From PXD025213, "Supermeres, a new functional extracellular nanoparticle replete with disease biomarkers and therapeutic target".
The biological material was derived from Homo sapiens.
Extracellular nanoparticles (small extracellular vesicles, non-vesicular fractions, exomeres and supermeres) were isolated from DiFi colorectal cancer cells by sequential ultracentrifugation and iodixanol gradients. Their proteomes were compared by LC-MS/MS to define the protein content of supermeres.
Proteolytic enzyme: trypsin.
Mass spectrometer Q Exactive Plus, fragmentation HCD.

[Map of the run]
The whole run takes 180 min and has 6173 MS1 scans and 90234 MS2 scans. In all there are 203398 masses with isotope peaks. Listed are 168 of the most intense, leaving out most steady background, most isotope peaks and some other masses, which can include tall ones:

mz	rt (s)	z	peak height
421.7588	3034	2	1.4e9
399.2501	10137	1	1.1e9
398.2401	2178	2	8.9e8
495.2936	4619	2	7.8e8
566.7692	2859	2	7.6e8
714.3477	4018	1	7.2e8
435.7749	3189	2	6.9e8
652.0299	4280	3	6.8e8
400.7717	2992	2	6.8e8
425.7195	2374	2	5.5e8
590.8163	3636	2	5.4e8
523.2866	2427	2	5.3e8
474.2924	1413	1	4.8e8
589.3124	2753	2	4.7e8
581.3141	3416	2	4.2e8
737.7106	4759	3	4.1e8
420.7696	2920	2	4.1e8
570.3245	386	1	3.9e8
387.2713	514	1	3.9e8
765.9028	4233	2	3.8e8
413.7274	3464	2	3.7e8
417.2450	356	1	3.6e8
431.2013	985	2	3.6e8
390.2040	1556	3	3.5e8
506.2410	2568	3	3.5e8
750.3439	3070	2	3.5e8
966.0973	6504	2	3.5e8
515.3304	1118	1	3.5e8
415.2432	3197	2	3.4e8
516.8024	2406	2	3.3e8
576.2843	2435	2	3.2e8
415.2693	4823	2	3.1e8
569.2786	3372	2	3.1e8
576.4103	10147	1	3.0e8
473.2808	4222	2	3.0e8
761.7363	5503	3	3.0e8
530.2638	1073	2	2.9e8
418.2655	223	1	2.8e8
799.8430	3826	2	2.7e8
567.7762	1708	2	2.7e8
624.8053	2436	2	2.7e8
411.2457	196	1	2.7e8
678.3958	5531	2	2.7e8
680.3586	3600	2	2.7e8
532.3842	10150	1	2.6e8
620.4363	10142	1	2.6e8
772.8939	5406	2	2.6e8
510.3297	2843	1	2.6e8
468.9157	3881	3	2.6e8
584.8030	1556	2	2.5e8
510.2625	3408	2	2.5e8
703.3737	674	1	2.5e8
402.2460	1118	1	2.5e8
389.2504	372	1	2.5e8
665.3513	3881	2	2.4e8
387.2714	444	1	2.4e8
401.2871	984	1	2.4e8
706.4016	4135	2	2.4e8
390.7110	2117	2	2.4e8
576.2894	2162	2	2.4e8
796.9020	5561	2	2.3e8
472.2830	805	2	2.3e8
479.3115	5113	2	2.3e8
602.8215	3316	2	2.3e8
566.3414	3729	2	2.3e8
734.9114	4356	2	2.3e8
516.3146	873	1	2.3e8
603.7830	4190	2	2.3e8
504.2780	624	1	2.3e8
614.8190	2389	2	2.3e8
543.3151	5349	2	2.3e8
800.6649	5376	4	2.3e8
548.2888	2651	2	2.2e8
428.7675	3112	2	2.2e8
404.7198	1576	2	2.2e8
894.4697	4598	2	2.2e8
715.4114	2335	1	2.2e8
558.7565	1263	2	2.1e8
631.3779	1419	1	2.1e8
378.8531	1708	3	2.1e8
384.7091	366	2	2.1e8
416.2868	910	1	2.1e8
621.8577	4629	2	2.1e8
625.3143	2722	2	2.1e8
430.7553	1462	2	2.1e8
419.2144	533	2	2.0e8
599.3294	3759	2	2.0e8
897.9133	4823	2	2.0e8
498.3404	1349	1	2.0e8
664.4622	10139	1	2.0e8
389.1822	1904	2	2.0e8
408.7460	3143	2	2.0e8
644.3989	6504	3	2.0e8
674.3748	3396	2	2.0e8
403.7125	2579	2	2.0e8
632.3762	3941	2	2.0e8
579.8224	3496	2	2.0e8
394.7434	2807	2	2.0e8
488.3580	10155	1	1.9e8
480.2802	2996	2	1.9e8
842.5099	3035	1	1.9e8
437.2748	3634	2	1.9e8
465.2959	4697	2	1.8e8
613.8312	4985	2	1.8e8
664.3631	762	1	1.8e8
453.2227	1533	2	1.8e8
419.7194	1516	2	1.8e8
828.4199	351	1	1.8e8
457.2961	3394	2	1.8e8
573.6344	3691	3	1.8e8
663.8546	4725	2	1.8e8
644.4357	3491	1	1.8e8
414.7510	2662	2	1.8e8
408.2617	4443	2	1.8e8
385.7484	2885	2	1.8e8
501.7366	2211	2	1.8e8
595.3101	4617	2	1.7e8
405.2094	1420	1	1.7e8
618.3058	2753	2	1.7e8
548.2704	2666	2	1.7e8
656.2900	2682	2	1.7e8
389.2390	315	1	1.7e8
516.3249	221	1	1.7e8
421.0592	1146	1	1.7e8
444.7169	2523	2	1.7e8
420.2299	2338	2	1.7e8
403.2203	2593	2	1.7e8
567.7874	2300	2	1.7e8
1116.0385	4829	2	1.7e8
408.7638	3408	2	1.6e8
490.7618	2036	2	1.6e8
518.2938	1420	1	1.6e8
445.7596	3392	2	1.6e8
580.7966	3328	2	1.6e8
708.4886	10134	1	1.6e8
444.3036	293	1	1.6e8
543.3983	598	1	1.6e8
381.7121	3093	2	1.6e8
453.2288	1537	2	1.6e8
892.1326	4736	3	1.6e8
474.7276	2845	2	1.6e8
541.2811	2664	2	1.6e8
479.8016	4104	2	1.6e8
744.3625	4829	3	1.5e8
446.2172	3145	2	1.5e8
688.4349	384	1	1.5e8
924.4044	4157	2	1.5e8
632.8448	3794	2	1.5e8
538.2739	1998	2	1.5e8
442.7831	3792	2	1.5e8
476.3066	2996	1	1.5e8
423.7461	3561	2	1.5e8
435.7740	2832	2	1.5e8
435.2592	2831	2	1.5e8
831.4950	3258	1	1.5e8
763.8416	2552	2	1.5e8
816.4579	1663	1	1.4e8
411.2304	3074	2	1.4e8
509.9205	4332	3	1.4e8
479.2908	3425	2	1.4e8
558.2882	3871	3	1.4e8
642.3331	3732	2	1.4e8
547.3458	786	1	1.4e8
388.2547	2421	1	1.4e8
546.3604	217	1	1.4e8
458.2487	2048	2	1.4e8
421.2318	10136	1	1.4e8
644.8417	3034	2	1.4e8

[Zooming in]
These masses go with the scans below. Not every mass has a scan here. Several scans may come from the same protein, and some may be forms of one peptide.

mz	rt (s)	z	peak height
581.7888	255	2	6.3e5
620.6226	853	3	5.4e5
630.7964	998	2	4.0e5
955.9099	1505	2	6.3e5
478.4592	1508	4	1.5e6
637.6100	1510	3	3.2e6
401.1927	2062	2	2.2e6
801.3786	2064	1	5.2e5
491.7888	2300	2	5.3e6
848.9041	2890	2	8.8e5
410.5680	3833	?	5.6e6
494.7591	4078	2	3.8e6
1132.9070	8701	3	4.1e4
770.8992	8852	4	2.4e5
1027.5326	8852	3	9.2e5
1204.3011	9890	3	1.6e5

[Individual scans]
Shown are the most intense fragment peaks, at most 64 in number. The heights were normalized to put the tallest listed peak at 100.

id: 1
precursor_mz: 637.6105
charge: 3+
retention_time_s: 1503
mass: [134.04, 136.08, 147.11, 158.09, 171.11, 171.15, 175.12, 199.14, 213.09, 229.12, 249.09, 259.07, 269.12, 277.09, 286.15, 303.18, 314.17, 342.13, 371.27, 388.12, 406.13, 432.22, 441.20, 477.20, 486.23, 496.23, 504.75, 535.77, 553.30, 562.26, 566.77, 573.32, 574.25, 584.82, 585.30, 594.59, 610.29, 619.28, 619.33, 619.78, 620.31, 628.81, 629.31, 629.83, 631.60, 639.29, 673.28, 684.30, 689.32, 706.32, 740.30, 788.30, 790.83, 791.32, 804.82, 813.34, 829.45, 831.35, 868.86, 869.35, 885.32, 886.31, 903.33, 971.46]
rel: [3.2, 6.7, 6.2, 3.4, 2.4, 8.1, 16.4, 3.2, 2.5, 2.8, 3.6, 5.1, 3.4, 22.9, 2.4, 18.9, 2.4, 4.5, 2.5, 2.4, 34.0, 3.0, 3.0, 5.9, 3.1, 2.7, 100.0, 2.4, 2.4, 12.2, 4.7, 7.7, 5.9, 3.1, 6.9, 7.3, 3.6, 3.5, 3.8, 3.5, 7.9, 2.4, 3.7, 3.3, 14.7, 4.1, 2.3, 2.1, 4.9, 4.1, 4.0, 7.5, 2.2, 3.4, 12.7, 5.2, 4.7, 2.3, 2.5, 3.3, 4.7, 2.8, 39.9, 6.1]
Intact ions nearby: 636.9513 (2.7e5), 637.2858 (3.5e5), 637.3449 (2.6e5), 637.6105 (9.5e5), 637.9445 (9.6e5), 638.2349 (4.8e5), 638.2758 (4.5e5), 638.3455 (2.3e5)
Peak assignments:
m/z 175.12: y1
m/z 303.18: y2
m/z 432.22: y3
m/z 689.32: y5
m/z 504.75: y7++
m/z 562.26: y8++
m/z 619.78: y9++
m/z 684.30: y10++
m/z 813.34: y12++
m/z 594.59: y13+++
m/z 286.15: b2
m/z 673.28: b5
m/z 788.30: b6
m/z 903.33: b7
m/z 740.30: b11++
m/z 804.82: b12++
m/z 868.86: b13++
m/z 158.09: y1-NH3
m/z 496.23: y7-NH3++
m/z 269.12: b2-NH3
m/z 885.32: b7-H2O
m/z 886.31: b7-NH3
m/z 631.60: p-H2O+++
m/z 136.08: Imm-Y
m/z 869.35: b13++ isotope
Likeliest peptide: EREEEDDYRQEEQR
Confidence in the match: 99%
Source protein: Cell surface A33 antigen (GPA33, Q99795)

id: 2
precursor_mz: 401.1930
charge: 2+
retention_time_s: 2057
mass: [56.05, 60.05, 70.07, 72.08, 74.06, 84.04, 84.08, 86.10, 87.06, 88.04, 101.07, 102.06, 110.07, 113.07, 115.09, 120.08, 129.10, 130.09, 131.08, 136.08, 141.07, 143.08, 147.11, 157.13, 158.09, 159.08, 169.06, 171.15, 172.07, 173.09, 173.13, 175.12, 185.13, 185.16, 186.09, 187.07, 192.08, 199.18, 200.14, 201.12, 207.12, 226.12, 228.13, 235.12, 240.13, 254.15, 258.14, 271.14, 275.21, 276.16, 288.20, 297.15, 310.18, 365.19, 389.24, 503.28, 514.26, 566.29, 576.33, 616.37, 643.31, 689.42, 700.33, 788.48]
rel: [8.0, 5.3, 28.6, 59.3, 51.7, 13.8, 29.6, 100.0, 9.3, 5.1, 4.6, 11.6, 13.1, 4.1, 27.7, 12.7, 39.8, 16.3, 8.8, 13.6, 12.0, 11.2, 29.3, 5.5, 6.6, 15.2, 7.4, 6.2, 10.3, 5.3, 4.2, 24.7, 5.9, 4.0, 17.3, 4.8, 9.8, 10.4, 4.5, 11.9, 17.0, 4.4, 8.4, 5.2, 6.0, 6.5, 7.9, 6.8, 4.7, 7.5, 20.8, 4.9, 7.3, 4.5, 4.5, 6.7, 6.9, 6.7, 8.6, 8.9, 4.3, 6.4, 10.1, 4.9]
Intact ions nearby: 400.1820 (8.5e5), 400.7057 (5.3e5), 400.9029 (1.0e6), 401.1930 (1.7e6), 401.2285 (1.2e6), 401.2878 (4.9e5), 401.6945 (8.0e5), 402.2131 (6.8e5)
Peak assignments:
m/z 147.11: y1
m/z 310.18: y2
m/z 514.26: y4
m/z 643.31: y5
m/z 700.33: y6
m/z 159.08: b2
m/z 129.10: y1-H2O
m/z 130.09: y1-NH3
m/z 141.07: b2-H2O
m/z 74.06: a1
m/z 131.08: a2
m/z 84.04: Imm-E-H2O
m/z 84.08: Imm-K-NH3
m/z 102.06: Imm-E
m/z 120.08: Imm-F
m/z 136.08: Imm-Y
Likeliest peptide: TGEGFYK
Confidence in the match: 99%
Source protein: Hydroxyacyl-coenzyme A dehydrogenase, mitochondrial (HADH, Q16836)

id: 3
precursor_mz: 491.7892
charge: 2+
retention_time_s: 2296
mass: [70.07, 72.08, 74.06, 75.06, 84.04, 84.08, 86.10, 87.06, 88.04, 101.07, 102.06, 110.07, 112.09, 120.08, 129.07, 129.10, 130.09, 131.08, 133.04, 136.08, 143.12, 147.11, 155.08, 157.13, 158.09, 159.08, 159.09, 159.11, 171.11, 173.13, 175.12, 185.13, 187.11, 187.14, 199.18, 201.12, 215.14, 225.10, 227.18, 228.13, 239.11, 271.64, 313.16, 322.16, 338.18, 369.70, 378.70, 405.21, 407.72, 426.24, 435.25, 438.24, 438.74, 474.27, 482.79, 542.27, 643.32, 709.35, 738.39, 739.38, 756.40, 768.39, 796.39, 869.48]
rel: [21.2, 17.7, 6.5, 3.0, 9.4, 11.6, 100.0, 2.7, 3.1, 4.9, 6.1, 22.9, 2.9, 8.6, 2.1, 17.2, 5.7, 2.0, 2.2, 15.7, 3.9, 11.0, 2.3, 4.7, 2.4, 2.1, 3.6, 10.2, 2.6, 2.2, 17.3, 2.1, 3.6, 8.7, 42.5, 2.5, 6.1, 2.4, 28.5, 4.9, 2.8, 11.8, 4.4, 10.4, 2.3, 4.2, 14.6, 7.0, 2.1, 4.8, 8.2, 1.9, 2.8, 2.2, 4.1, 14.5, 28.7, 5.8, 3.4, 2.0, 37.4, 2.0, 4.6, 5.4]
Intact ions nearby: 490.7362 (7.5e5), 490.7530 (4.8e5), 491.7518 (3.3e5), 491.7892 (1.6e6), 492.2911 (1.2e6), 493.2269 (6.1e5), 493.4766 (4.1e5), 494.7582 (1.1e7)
Peak assignments:
m/z 175.12: y1
m/z 405.21: y3
m/z 542.27: y4
m/z 271.64: y4++
m/z 643.32: y5
m/z 322.16: y5++
m/z 756.40: y6
m/z 378.70: y6++
m/z 869.48: y7
m/z 435.25: y7++
m/z 227.18: b2
m/z 158.09: y1-NH3
m/z 313.16: y5-H2O++
m/z 738.39: y6-H2O
m/z 369.70: y6-H2O++
m/z 426.24: y7-H2O++
m/z 199.18: a2
m/z 482.79: p-H2O++
m/z 187.14: internal LT-CO
m/z 215.14: internal LT
m/z 239.11: internal TH
m/z 74.06: Imm-T
m/z 84.04: Imm-E-H2O
m/z 86.10: Imm-L/I
m/z 102.06: Imm-E
m/z 110.07: Imm-H
m/z 112.09: Imm-R-NH3
Likeliest peptide: LLLTHTER
Confidence in the match: 99%
Source protein: Cell surface A33 antigen (GPA33, Q99795)

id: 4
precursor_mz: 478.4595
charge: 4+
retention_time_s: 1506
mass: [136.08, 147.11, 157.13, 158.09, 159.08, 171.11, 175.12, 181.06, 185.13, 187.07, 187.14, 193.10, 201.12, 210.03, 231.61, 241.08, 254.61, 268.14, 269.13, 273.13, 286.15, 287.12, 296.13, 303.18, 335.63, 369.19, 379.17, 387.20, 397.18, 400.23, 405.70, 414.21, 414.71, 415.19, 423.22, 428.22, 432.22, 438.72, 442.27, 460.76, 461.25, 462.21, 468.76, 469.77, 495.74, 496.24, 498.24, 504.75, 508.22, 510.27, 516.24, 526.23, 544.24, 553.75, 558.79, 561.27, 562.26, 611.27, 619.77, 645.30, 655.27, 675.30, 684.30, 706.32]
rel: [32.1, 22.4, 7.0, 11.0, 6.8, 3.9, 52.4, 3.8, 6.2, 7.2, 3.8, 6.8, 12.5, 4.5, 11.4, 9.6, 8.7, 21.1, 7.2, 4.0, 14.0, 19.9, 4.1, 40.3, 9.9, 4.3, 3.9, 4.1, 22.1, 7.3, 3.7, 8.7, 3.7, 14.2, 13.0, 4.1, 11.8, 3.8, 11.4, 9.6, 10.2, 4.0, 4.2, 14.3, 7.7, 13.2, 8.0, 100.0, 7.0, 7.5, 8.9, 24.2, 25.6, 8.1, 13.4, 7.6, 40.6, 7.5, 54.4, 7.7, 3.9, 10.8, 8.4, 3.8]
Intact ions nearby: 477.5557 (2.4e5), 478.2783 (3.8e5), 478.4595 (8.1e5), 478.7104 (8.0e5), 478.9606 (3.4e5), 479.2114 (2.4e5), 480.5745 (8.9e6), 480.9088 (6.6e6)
The same neutral mass as scan 1, in a different charge state and at about the same time. The peaks in common include scan 1's b2, y1, y2, y3, y7++, y8++, y9++ and y10++.
Peak assignments:
m/z 175.12: y1
m/z 303.18: y2
m/z 432.22: y3
m/z 561.27: y4
m/z 423.22: y6++
m/z 504.75: y7++
m/z 562.26: y8++
m/z 619.77: y9++
m/z 684.30: y10++
m/z 286.15: b2
m/z 415.19: b3
m/z 544.24: b4
m/z 158.09: y1-NH3
m/z 414.21: y3-H2O
m/z 414.71: y6-NH3++
m/z 495.74: y7-H2O++
m/z 496.24: y7-NH3++
m/z 553.75: y8-NH3++
m/z 675.30: y10-H2O++
m/z 268.14: b2-H2O
m/z 269.13: b2-NH3
m/z 397.18: b3-H2O
m/z 526.23: b4-H2O
m/z 655.27: b5-H2O
m/z 387.20: a3
m/z 516.24: a4
m/z 136.08: Imm-Y
Likeliest peptide: EREEEDDYRQEEQR
Confidence in the match: 99%
Source protein: Cell surface A33 antigen (GPA33, Q99795)

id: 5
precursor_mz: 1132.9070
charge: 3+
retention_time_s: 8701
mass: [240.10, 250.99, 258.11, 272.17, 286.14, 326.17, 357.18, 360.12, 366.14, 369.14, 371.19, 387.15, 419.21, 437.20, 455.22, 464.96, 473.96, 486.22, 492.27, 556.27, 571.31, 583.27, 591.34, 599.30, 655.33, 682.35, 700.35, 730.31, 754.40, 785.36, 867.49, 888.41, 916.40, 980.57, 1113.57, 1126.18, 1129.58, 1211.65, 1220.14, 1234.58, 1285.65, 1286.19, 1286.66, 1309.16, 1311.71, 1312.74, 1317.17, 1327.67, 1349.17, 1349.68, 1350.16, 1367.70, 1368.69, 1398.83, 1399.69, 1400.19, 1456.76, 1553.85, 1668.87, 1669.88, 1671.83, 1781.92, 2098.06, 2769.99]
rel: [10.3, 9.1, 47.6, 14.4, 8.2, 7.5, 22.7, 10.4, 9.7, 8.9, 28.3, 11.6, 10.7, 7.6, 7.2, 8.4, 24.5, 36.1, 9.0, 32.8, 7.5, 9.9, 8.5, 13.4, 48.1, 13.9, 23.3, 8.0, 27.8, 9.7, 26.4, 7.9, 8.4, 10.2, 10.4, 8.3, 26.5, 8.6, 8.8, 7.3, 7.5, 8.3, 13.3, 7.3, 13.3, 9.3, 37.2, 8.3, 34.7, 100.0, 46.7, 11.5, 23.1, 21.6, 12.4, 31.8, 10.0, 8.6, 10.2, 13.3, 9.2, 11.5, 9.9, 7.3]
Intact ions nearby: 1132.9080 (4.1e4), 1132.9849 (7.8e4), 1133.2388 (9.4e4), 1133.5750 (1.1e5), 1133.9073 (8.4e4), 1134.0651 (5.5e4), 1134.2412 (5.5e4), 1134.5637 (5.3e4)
Peak assignments:
m/z 272.17: y2
m/z 419.21: y3
m/z 556.27: y4
m/z 655.33: y5
m/z 754.40: y6
m/z 867.49: y7
m/z 980.57: y8
m/z 1311.71: y11
m/z 1553.85: y13
m/z 1668.87: y14
m/z 1349.17: y22++
m/z 1399.69: y23++
m/z 357.18: b3
m/z 486.22: b4
m/z 599.30: b5
m/z 700.35: b6
m/z 492.27: y4-CH4SO
m/z 591.34: y5-CH4SO
m/z 1317.17: y22-CH4SO++
m/z 1367.70: y23-CH4SO++
m/z 682.35: b6-H2O
m/z 571.31: a5
m/z 360.12: internal PDM(ox)
m/z 369.14: internal EQE-H2O
m/z 371.19: internal QEL
m/z 387.15: internal EQE
m/z 730.31: internal PDM(ox)LQE
m/z 1349.68: y22++ isotope
m/z 1400.19: y23++ isotope
m/z 1669.88: y14 isotope
Likeliest peptide: VEQELTPDM(ox)LQEWLDELTETLLVVHM(ox)PR
Confidence in the match: 99%
Source protein: Antithrombin-III (SERPINC1, P41361, Bos taurus), a common contaminant

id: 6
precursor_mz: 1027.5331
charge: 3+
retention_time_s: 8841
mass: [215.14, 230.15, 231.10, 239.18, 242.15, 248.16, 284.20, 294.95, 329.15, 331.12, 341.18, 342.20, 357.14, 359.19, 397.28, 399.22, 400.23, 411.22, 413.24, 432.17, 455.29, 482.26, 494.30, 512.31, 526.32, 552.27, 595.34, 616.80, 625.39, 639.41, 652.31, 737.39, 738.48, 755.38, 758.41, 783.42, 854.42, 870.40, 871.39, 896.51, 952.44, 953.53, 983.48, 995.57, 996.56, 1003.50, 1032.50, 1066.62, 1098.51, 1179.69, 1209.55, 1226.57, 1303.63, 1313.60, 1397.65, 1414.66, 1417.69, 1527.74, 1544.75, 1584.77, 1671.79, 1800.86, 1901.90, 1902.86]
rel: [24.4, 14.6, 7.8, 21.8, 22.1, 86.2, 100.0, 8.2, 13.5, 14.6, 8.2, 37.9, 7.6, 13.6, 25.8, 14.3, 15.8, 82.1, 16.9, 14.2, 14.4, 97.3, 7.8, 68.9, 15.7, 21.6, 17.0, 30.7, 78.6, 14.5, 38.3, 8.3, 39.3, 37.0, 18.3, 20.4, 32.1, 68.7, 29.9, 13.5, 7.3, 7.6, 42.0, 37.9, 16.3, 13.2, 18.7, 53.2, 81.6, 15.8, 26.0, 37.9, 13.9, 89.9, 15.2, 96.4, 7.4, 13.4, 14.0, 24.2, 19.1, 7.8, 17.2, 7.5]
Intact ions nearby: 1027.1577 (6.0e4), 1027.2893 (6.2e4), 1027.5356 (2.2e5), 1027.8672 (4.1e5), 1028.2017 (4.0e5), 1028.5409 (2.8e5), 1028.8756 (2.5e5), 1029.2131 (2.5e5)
Peak assignments:
m/z 248.16: y2
m/z 411.22: y3
m/z 482.26: y4
m/z 595.34: y5
m/z 755.38: y6
m/z 870.40: y7
m/z 983.48: y8
m/z 1098.51: y9
m/z 1226.57: y10
m/z 1313.60: y11
m/z 1414.66: y12
m/z 1527.74: y13
m/z 1584.77: y14
m/z 1671.79: y15
m/z 1901.90: y17
m/z 284.20: b3
m/z 397.28: b4
m/z 512.31: b5
m/z 625.39: b6
m/z 738.48: b7
m/z 995.57: b9
m/z 1066.62: b10
m/z 1179.69: b11
m/z 230.15: y2-H2O
m/z 1209.55: y10-NH3
m/z 494.30: b5-H2O
m/z 215.14: internal LT
m/z 231.10: internal TE
m/z 242.15: internal LQ
m/z 329.15: internal QEA
m/z 331.12: internal SQD
m/z 342.20: internal ILD
m/z 359.19: internal SGLT
m/z 432.17: internal TSQD
m/z 455.29: internal ILDL
Likeliest peptide: AVILDLLQEALTESGLTSQDIDC(cam)IAYTK
Confidence in the match: 99%
Source protein: tRNA N6-adenosine threonylcarbamoyltransferase (OSGEP, Q9NPF4)

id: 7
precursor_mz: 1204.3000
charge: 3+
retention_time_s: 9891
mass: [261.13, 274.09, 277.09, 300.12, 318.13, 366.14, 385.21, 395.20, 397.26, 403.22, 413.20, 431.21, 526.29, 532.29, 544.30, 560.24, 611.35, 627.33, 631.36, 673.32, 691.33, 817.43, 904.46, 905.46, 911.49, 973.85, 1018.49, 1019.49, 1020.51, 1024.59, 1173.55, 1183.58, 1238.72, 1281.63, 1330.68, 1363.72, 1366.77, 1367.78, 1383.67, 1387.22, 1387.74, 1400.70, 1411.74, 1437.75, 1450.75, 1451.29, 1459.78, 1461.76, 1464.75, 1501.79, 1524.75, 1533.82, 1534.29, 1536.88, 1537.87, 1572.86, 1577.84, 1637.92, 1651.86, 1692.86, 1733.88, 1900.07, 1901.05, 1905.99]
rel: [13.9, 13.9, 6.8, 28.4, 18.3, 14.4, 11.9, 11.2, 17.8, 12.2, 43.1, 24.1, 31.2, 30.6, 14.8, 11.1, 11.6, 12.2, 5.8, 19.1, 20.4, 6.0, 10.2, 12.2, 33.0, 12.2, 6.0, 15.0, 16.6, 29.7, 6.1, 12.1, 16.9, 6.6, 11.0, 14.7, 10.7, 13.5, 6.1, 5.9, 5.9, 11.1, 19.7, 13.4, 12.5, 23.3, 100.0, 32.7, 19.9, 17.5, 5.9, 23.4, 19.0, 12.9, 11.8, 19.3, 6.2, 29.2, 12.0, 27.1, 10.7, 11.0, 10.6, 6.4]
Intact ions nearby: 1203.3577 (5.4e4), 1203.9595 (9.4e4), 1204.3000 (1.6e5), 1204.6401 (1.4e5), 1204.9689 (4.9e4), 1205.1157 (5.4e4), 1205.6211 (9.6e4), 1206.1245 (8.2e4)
Peak assignments:
m/z 397.26: y3
m/z 611.35: y5
m/z 911.49: y8
m/z 1024.59: y9
m/z 1238.72: y11
m/z 1366.77: y12
m/z 1536.88: y14
m/z 1637.92: y15
m/z 1900.07: y17
m/z 1459.78: y26++
m/z 318.13: b3
m/z 431.21: b4
m/z 544.30: b5
m/z 691.33: b6
m/z 1450.75: y26-H2O++
m/z 1524.75: y27-NH3++
m/z 300.12: b3-H2O
m/z 413.20: b4-H2O
m/z 526.29: b5-H2O
m/z 673.32: b6-H2O
m/z 403.22: a4
m/z 261.13: internal IM(ox)
m/z 1367.78: y12 isotope
Likeliest peptide: ETSIIM(ox)PPVFTSFQDYVTGLQTLISNVVDHIK selected as M+2
Confidence in the match: 90%
Source protein: N-alpha-acetyltransferase 25, NatB auxiliary subunit (NAA25, Q14CX7)

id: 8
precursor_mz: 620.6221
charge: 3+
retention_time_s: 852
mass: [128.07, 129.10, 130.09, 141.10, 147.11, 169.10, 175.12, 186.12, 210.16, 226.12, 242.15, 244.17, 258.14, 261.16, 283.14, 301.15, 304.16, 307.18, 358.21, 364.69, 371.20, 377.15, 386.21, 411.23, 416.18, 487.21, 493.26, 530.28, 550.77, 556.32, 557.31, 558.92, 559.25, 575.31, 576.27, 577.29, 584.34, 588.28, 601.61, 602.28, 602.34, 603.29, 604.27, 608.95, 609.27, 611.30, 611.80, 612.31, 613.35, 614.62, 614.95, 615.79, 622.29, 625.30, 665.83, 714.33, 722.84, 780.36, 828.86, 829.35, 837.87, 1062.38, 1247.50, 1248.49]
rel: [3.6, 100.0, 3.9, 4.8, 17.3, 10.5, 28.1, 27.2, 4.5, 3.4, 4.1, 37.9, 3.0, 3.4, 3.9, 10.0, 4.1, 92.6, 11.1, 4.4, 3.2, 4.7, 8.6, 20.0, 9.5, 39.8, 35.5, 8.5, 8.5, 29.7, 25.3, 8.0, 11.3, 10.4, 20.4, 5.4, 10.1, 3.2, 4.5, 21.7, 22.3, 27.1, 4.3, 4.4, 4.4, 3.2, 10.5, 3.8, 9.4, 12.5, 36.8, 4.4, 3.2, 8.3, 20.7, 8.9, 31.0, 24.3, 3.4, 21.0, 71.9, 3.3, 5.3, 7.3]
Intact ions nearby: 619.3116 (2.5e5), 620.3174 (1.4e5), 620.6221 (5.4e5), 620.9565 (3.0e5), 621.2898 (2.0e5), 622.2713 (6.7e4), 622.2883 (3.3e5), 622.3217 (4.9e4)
Peak assignments:
m/z 175.12: y1
m/z 386.21: y3
m/z 613.35: y5
m/z 307.18: y5++
m/z 364.69: y6++
m/z 493.26: y8++
m/z 550.77: y9++
m/z 665.83: y11++
m/z 722.84: y12++
m/z 780.36: y13++
m/z 837.87: y14++
m/z 558.92: y14+++
m/z 601.61: y15+++
m/z 186.12: b2
m/z 301.15: b3
m/z 416.18: b4
m/z 1247.50: b11
m/z 714.33: y12-NH3++
m/z 828.86: y14-H2O++
m/z 829.35: y14-NH3++
m/z 169.10: b2-NH3
m/z 283.14: b3-H2O
m/z 614.62: p-H2O+++
m/z 614.95: p-NH3+++
m/z 258.14: internal KE
m/z 1248.49: b11 isotope
Likeliest peptide: GKDDNTEDKEDARPNR
Confidence in the match: 99%
Source protein: Cell surface A33 antigen (GPA33, Q99795)

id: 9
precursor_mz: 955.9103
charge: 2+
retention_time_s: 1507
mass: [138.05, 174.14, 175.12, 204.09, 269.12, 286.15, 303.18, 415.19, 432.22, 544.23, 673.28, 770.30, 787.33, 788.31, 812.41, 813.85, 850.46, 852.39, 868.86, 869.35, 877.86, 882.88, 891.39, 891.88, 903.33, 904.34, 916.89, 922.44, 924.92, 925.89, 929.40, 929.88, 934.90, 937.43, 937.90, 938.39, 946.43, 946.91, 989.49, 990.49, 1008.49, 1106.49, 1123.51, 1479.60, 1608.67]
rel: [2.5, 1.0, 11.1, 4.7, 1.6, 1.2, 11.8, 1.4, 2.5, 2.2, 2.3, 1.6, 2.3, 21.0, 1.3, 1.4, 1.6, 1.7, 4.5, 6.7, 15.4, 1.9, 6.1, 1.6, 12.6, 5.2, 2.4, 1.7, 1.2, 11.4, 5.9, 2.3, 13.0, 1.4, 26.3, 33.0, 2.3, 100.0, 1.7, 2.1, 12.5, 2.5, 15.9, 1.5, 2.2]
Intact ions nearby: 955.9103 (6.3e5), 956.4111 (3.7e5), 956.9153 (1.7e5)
Same neutral mass as scan 4, at another charge and at about the same time. The peaks in common include scan 4's b2, b3, b4, y1, y2 and y3.
Peak assignments:
m/z 175.12: y1
m/z 303.18: y2
m/z 432.22: y3
m/z 1008.49: y7
m/z 1123.51: y8
m/z 891.39: y13++
m/z 286.15: b2
m/z 415.19: b3
m/z 544.23: b4
m/z 673.28: b5
m/z 788.31: b6
m/z 903.33: b7
m/z 1479.60: b11
m/z 1608.67: b12
m/z 868.86: b13++
m/z 990.49: y7-H2O
m/z 1106.49: y8-NH3
m/z 882.88: y13-NH3++
m/z 269.12: b2-NH3
m/z 770.30: b6-H2O
m/z 946.91: p-H2O++
m/z 869.35: b13++ isotope
Likeliest peptide: EREEEDDYRQEEQR
Confidence in the match: 99%
Source protein: Cell surface A33 antigen (GPA33, Q99795)

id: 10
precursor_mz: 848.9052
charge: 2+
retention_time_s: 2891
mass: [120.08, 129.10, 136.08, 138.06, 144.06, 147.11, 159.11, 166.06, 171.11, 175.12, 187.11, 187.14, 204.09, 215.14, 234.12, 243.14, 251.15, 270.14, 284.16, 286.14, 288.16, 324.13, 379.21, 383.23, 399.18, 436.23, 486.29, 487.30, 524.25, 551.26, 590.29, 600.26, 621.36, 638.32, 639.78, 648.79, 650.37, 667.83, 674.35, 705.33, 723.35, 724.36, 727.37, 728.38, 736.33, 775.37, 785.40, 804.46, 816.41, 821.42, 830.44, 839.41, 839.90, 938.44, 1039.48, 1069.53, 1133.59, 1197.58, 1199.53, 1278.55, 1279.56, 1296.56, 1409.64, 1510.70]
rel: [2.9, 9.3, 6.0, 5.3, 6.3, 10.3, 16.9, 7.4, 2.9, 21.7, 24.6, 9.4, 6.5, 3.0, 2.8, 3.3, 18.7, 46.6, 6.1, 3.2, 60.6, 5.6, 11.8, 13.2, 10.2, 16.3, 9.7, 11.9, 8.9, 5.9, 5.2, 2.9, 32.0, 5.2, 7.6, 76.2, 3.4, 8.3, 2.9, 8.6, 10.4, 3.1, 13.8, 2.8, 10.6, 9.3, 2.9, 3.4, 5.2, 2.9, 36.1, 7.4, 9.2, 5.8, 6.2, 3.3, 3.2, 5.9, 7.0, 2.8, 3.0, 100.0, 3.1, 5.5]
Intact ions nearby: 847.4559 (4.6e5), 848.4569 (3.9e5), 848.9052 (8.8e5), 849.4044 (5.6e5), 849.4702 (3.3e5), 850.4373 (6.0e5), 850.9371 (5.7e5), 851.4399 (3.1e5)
Peak assignments:
m/z 175.12: y1
m/z 638.32: y6
m/z 775.37: y7
m/z 938.44: y8
m/z 1039.48: y9
m/z 600.26: y10++
m/z 1296.56: y11
m/z 648.79: y11++
m/z 1409.64: y12
m/z 705.33: y12++
m/z 1510.70: y13
m/z 187.11: b2
m/z 288.16: b3
m/z 1278.55: y11-H2O
m/z 1279.56: y11-NH3
m/z 639.78: y11-H2O++
m/z 270.14: b3-H2O
m/z 383.23: b4-H2O
m/z 159.11: a2
m/z 839.90: p-H2O++
m/z 187.14: internal TL-CO
m/z 215.14: internal TL
m/z 136.08: Imm-Y
Likeliest peptide: SVTLPC(cam)TYHTSTSSR
Confidence in the match: 99%
Source protein: Cell surface A33 antigen (GPA33, Q99795)

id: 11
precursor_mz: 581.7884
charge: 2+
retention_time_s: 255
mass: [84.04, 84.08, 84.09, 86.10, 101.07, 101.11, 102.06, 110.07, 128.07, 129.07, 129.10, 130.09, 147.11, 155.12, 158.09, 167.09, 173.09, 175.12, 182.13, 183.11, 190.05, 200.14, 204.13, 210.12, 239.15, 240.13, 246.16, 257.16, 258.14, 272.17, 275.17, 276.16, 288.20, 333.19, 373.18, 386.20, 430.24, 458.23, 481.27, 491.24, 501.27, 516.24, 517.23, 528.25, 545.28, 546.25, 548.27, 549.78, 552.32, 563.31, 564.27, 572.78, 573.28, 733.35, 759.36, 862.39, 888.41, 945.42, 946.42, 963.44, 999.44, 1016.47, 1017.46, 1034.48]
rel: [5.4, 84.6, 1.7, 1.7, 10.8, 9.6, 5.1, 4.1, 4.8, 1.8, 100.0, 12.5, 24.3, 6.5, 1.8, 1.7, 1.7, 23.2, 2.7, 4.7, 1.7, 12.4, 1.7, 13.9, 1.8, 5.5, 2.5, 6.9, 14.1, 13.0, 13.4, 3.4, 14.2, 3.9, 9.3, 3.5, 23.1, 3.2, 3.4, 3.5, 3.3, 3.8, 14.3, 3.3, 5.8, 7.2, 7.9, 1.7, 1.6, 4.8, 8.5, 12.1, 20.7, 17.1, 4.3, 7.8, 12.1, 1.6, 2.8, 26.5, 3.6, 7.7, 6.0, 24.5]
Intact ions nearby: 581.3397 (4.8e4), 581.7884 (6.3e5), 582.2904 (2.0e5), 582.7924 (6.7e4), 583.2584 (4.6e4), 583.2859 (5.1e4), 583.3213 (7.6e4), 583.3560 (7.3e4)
Peak assignments:
m/z 147.11: y1
m/z 275.17: y2
m/z 548.27: y5
m/z 733.35: y7
m/z 862.39: y8
m/z 963.44: y9
m/z 1034.48: y10
m/z 200.14: b2
m/z 759.36: b8
m/z 888.41: b9
m/z 1016.47: b10
m/z 129.10: y1-H2O
m/z 130.09: y1-NH3
m/z 257.16: y2-H2O
m/z 258.14: y2-NH3
m/z 386.20: y3-H2O
m/z 945.42: y9-H2O
m/z 1017.46: y10-NH3
m/z 182.13: b2-H2O
m/z 183.11: b2-NH3
m/z 999.44: b10-NH3
m/z 101.11: a1
m/z 572.78: p-H2O++
m/z 573.28: p-NH3++
m/z 84.04: Imm-E-H2O
m/z 84.08: Imm-K-NH3
m/z 101.07: Imm-Q
m/z 102.06: Imm-E
Likeliest peptide: KATEGQGSEQK
Confidence in the match: 99%
Source protein: Antithrombin-III (SERPINC1, P41361, Bos taurus), a common contaminant

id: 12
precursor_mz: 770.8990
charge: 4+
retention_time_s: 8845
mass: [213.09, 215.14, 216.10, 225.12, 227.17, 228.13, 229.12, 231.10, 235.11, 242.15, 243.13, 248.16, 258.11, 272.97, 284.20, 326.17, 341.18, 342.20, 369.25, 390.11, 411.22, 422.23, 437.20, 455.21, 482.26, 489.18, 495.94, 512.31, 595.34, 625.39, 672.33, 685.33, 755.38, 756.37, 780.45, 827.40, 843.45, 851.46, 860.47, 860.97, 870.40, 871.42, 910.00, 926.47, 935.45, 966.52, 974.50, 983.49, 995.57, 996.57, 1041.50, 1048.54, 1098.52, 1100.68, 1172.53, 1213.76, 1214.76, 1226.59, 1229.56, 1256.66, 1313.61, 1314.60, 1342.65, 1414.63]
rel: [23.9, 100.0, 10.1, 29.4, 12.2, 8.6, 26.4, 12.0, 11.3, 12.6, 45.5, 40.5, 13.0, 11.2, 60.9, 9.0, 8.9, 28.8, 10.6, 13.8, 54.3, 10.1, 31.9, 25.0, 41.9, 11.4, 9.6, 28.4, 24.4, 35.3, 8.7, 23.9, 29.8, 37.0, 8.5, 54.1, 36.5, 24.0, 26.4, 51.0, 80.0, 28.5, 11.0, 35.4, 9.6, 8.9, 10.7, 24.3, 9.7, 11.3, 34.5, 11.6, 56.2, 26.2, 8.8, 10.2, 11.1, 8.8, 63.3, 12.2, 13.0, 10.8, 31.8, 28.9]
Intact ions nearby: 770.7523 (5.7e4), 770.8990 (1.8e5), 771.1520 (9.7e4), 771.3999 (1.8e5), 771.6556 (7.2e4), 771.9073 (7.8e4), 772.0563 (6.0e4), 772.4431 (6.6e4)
The same neutral mass as scan 6, in a different charge state and at about the same time. Recurring here: scan 6's y5, y6, y7, y8, y9, y10, y11 and y12.
Peak assignments:
m/z 248.16: y2
m/z 411.22: y3
m/z 482.26: y4
m/z 595.34: y5
m/z 755.38: y6
m/z 870.40: y7
m/z 983.49: y8
m/z 1098.52: y9
m/z 1226.59: y10
m/z 1313.61: y11
m/z 1414.63: y12
m/z 1342.65: y24++
m/z 284.20: b3
m/z 512.31: b5
m/z 625.39: b6
m/z 995.57: b9
m/z 827.40: y15-H2O++
m/z 342.20: internal ILD
m/z 996.57: b9 isotope
Likeliest peptide: AVILDLLQEALTESGLTSQDIDC(cam)IAYTK
Confidence in the match: 99%
Source protein: tRNA N6-adenosine threonylcarbamoyltransferase (OSGEP, Q9NPF4)

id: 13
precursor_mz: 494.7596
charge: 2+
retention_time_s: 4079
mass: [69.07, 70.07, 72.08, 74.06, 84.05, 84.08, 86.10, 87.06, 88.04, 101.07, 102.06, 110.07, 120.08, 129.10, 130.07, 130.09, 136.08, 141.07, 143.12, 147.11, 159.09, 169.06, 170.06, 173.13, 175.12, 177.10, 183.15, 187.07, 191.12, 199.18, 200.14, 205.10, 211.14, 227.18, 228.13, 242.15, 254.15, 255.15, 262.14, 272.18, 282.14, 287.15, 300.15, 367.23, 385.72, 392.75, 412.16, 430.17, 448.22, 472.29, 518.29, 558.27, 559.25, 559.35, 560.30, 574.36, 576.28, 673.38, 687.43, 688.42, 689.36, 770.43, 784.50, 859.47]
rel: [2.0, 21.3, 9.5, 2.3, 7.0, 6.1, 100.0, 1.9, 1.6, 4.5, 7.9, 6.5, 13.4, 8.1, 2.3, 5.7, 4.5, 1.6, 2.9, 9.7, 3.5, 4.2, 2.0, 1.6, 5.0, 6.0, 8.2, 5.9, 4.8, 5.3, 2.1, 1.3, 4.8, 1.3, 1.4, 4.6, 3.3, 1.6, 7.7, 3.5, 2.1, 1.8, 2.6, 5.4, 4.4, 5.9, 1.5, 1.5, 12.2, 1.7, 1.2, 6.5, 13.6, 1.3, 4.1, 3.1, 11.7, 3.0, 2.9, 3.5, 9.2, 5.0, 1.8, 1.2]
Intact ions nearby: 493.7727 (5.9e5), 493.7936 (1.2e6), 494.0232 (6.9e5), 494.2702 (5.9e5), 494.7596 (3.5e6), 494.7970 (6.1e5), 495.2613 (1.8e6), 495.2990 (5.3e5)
Peak assignments:
m/z 147.11: y1
m/z 262.14: y2
m/z 448.22: y3
m/z 576.28: y4
m/z 689.36: y5
m/z 859.47: y7
m/z 187.07: b2
m/z 300.15: b3
m/z 129.10: y1-H2O
m/z 130.09: y1-NH3
m/z 558.27: y4-H2O
m/z 559.25: y4-NH3
m/z 169.06: b2-H2O
m/z 282.14: b3-H2O
m/z 102.06: a1
m/z 199.18: internal LI-CO
m/z 227.18: internal LI
m/z 242.15: internal IQ
m/z 430.17: internal QWD
m/z 84.05: Imm-E-H2O
m/z 84.08: Imm-K-NH3
m/z 86.10: Imm-L/I
m/z 88.04: Imm-D
m/z 101.07: Imm-Q
m/z 159.09: Imm-W
Likeliest peptide: EGLIQWDK
Confidence in the match: 99%
Source protein: Cell surface A33 antigen (GPA33, Q99795)

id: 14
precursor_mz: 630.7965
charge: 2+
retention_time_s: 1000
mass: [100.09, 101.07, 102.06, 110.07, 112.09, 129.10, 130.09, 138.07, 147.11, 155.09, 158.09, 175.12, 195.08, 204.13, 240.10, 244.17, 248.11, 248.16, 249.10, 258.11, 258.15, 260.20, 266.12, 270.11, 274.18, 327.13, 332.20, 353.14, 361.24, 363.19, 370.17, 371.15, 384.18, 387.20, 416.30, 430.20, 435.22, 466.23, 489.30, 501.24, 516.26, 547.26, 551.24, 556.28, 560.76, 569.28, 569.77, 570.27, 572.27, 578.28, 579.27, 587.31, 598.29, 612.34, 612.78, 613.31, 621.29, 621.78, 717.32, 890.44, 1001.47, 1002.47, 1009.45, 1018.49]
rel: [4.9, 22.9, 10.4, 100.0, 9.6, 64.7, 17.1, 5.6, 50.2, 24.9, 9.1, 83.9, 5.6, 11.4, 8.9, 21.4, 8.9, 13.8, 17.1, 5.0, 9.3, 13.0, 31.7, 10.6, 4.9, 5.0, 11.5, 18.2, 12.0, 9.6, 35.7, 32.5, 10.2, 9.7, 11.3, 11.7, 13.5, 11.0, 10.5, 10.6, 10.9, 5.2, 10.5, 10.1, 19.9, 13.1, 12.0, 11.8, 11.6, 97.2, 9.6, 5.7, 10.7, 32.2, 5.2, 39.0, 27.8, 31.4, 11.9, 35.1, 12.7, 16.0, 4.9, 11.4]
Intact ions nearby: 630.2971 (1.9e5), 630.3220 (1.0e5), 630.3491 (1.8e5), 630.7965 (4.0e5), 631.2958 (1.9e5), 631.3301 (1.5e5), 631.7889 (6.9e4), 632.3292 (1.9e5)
Peak assignments:
m/z 147.11: y1
m/z 204.13: y2
m/z 435.22: y5
m/z 258.11: b2
m/z 129.10: y1-H2O
m/z 130.09: y1-NH3
m/z 240.10: b2-H2O
m/z 101.07: a1
m/z 621.29: p-H2O++
m/z 621.78: p-NH3++
m/z 102.06: Imm-E
m/z 110.07: Imm-H
Likeliest peptide: QETESLHGSSGK selected as M+1
Confidence in the match: 70%
Source protein: Exocyst complex component 1 (EXOC1, Q9NV70), if the peptide is right

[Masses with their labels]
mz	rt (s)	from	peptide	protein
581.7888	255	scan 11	KATEGQGSEQK	SERPINC1 of Bos taurus, a contaminant
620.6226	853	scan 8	GKDDNTEDKEDARPNR	GPA33
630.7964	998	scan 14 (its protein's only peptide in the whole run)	QETESLHGSSGK selected as M+1 (uncertain)	EXOC1, if the peptide is right (rests on one peptide)
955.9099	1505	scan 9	EREEEDDYRQEEQR	GPA33
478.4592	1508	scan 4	EREEEDDYRQEEQR	GPA33
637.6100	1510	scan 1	EREEEDDYRQEEQR	GPA33
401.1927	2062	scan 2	TGEGFYK	HADH
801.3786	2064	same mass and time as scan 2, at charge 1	TGEGFYK	HADH
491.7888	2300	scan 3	LLLTHTER	GPA33
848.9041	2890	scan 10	SVTLPC(cam)TYHTSTSSR	GPA33
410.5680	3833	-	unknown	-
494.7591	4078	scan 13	EGLIQWDK	GPA33
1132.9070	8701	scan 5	VEQELTPDM(ox)LQEWLDELTETLLVVHM(ox)PR	SERPINC1 of Bos taurus, a contaminant
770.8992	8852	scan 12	AVILDLLQEALTESGLTSQDIDC(cam)IAYTK	OSGEP
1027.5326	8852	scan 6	AVILDLLQEALTESGLTSQDIDC(cam)IAYTK	OSGEP
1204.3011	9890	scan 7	ETSIIM(ox)PPVFTSFQDYVTGLQTLISNVVDHIK selected as M+2	NAA25

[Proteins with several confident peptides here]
- Scans 1, 3, 4, 8, 9, 10 and 13: 5 peptides of Cell surface A33 antigen (GPA33, Q99795). These scans cover residues 38-68, 263-278 and 294-307 of its 319 residues.
- Scans 5 and 11: 2 peptides of Antithrombin-III (SERPINC1, P41361, Bos taurus), a common contaminant. These scans cover residues 62-72 and 328-355 of its 465 residues.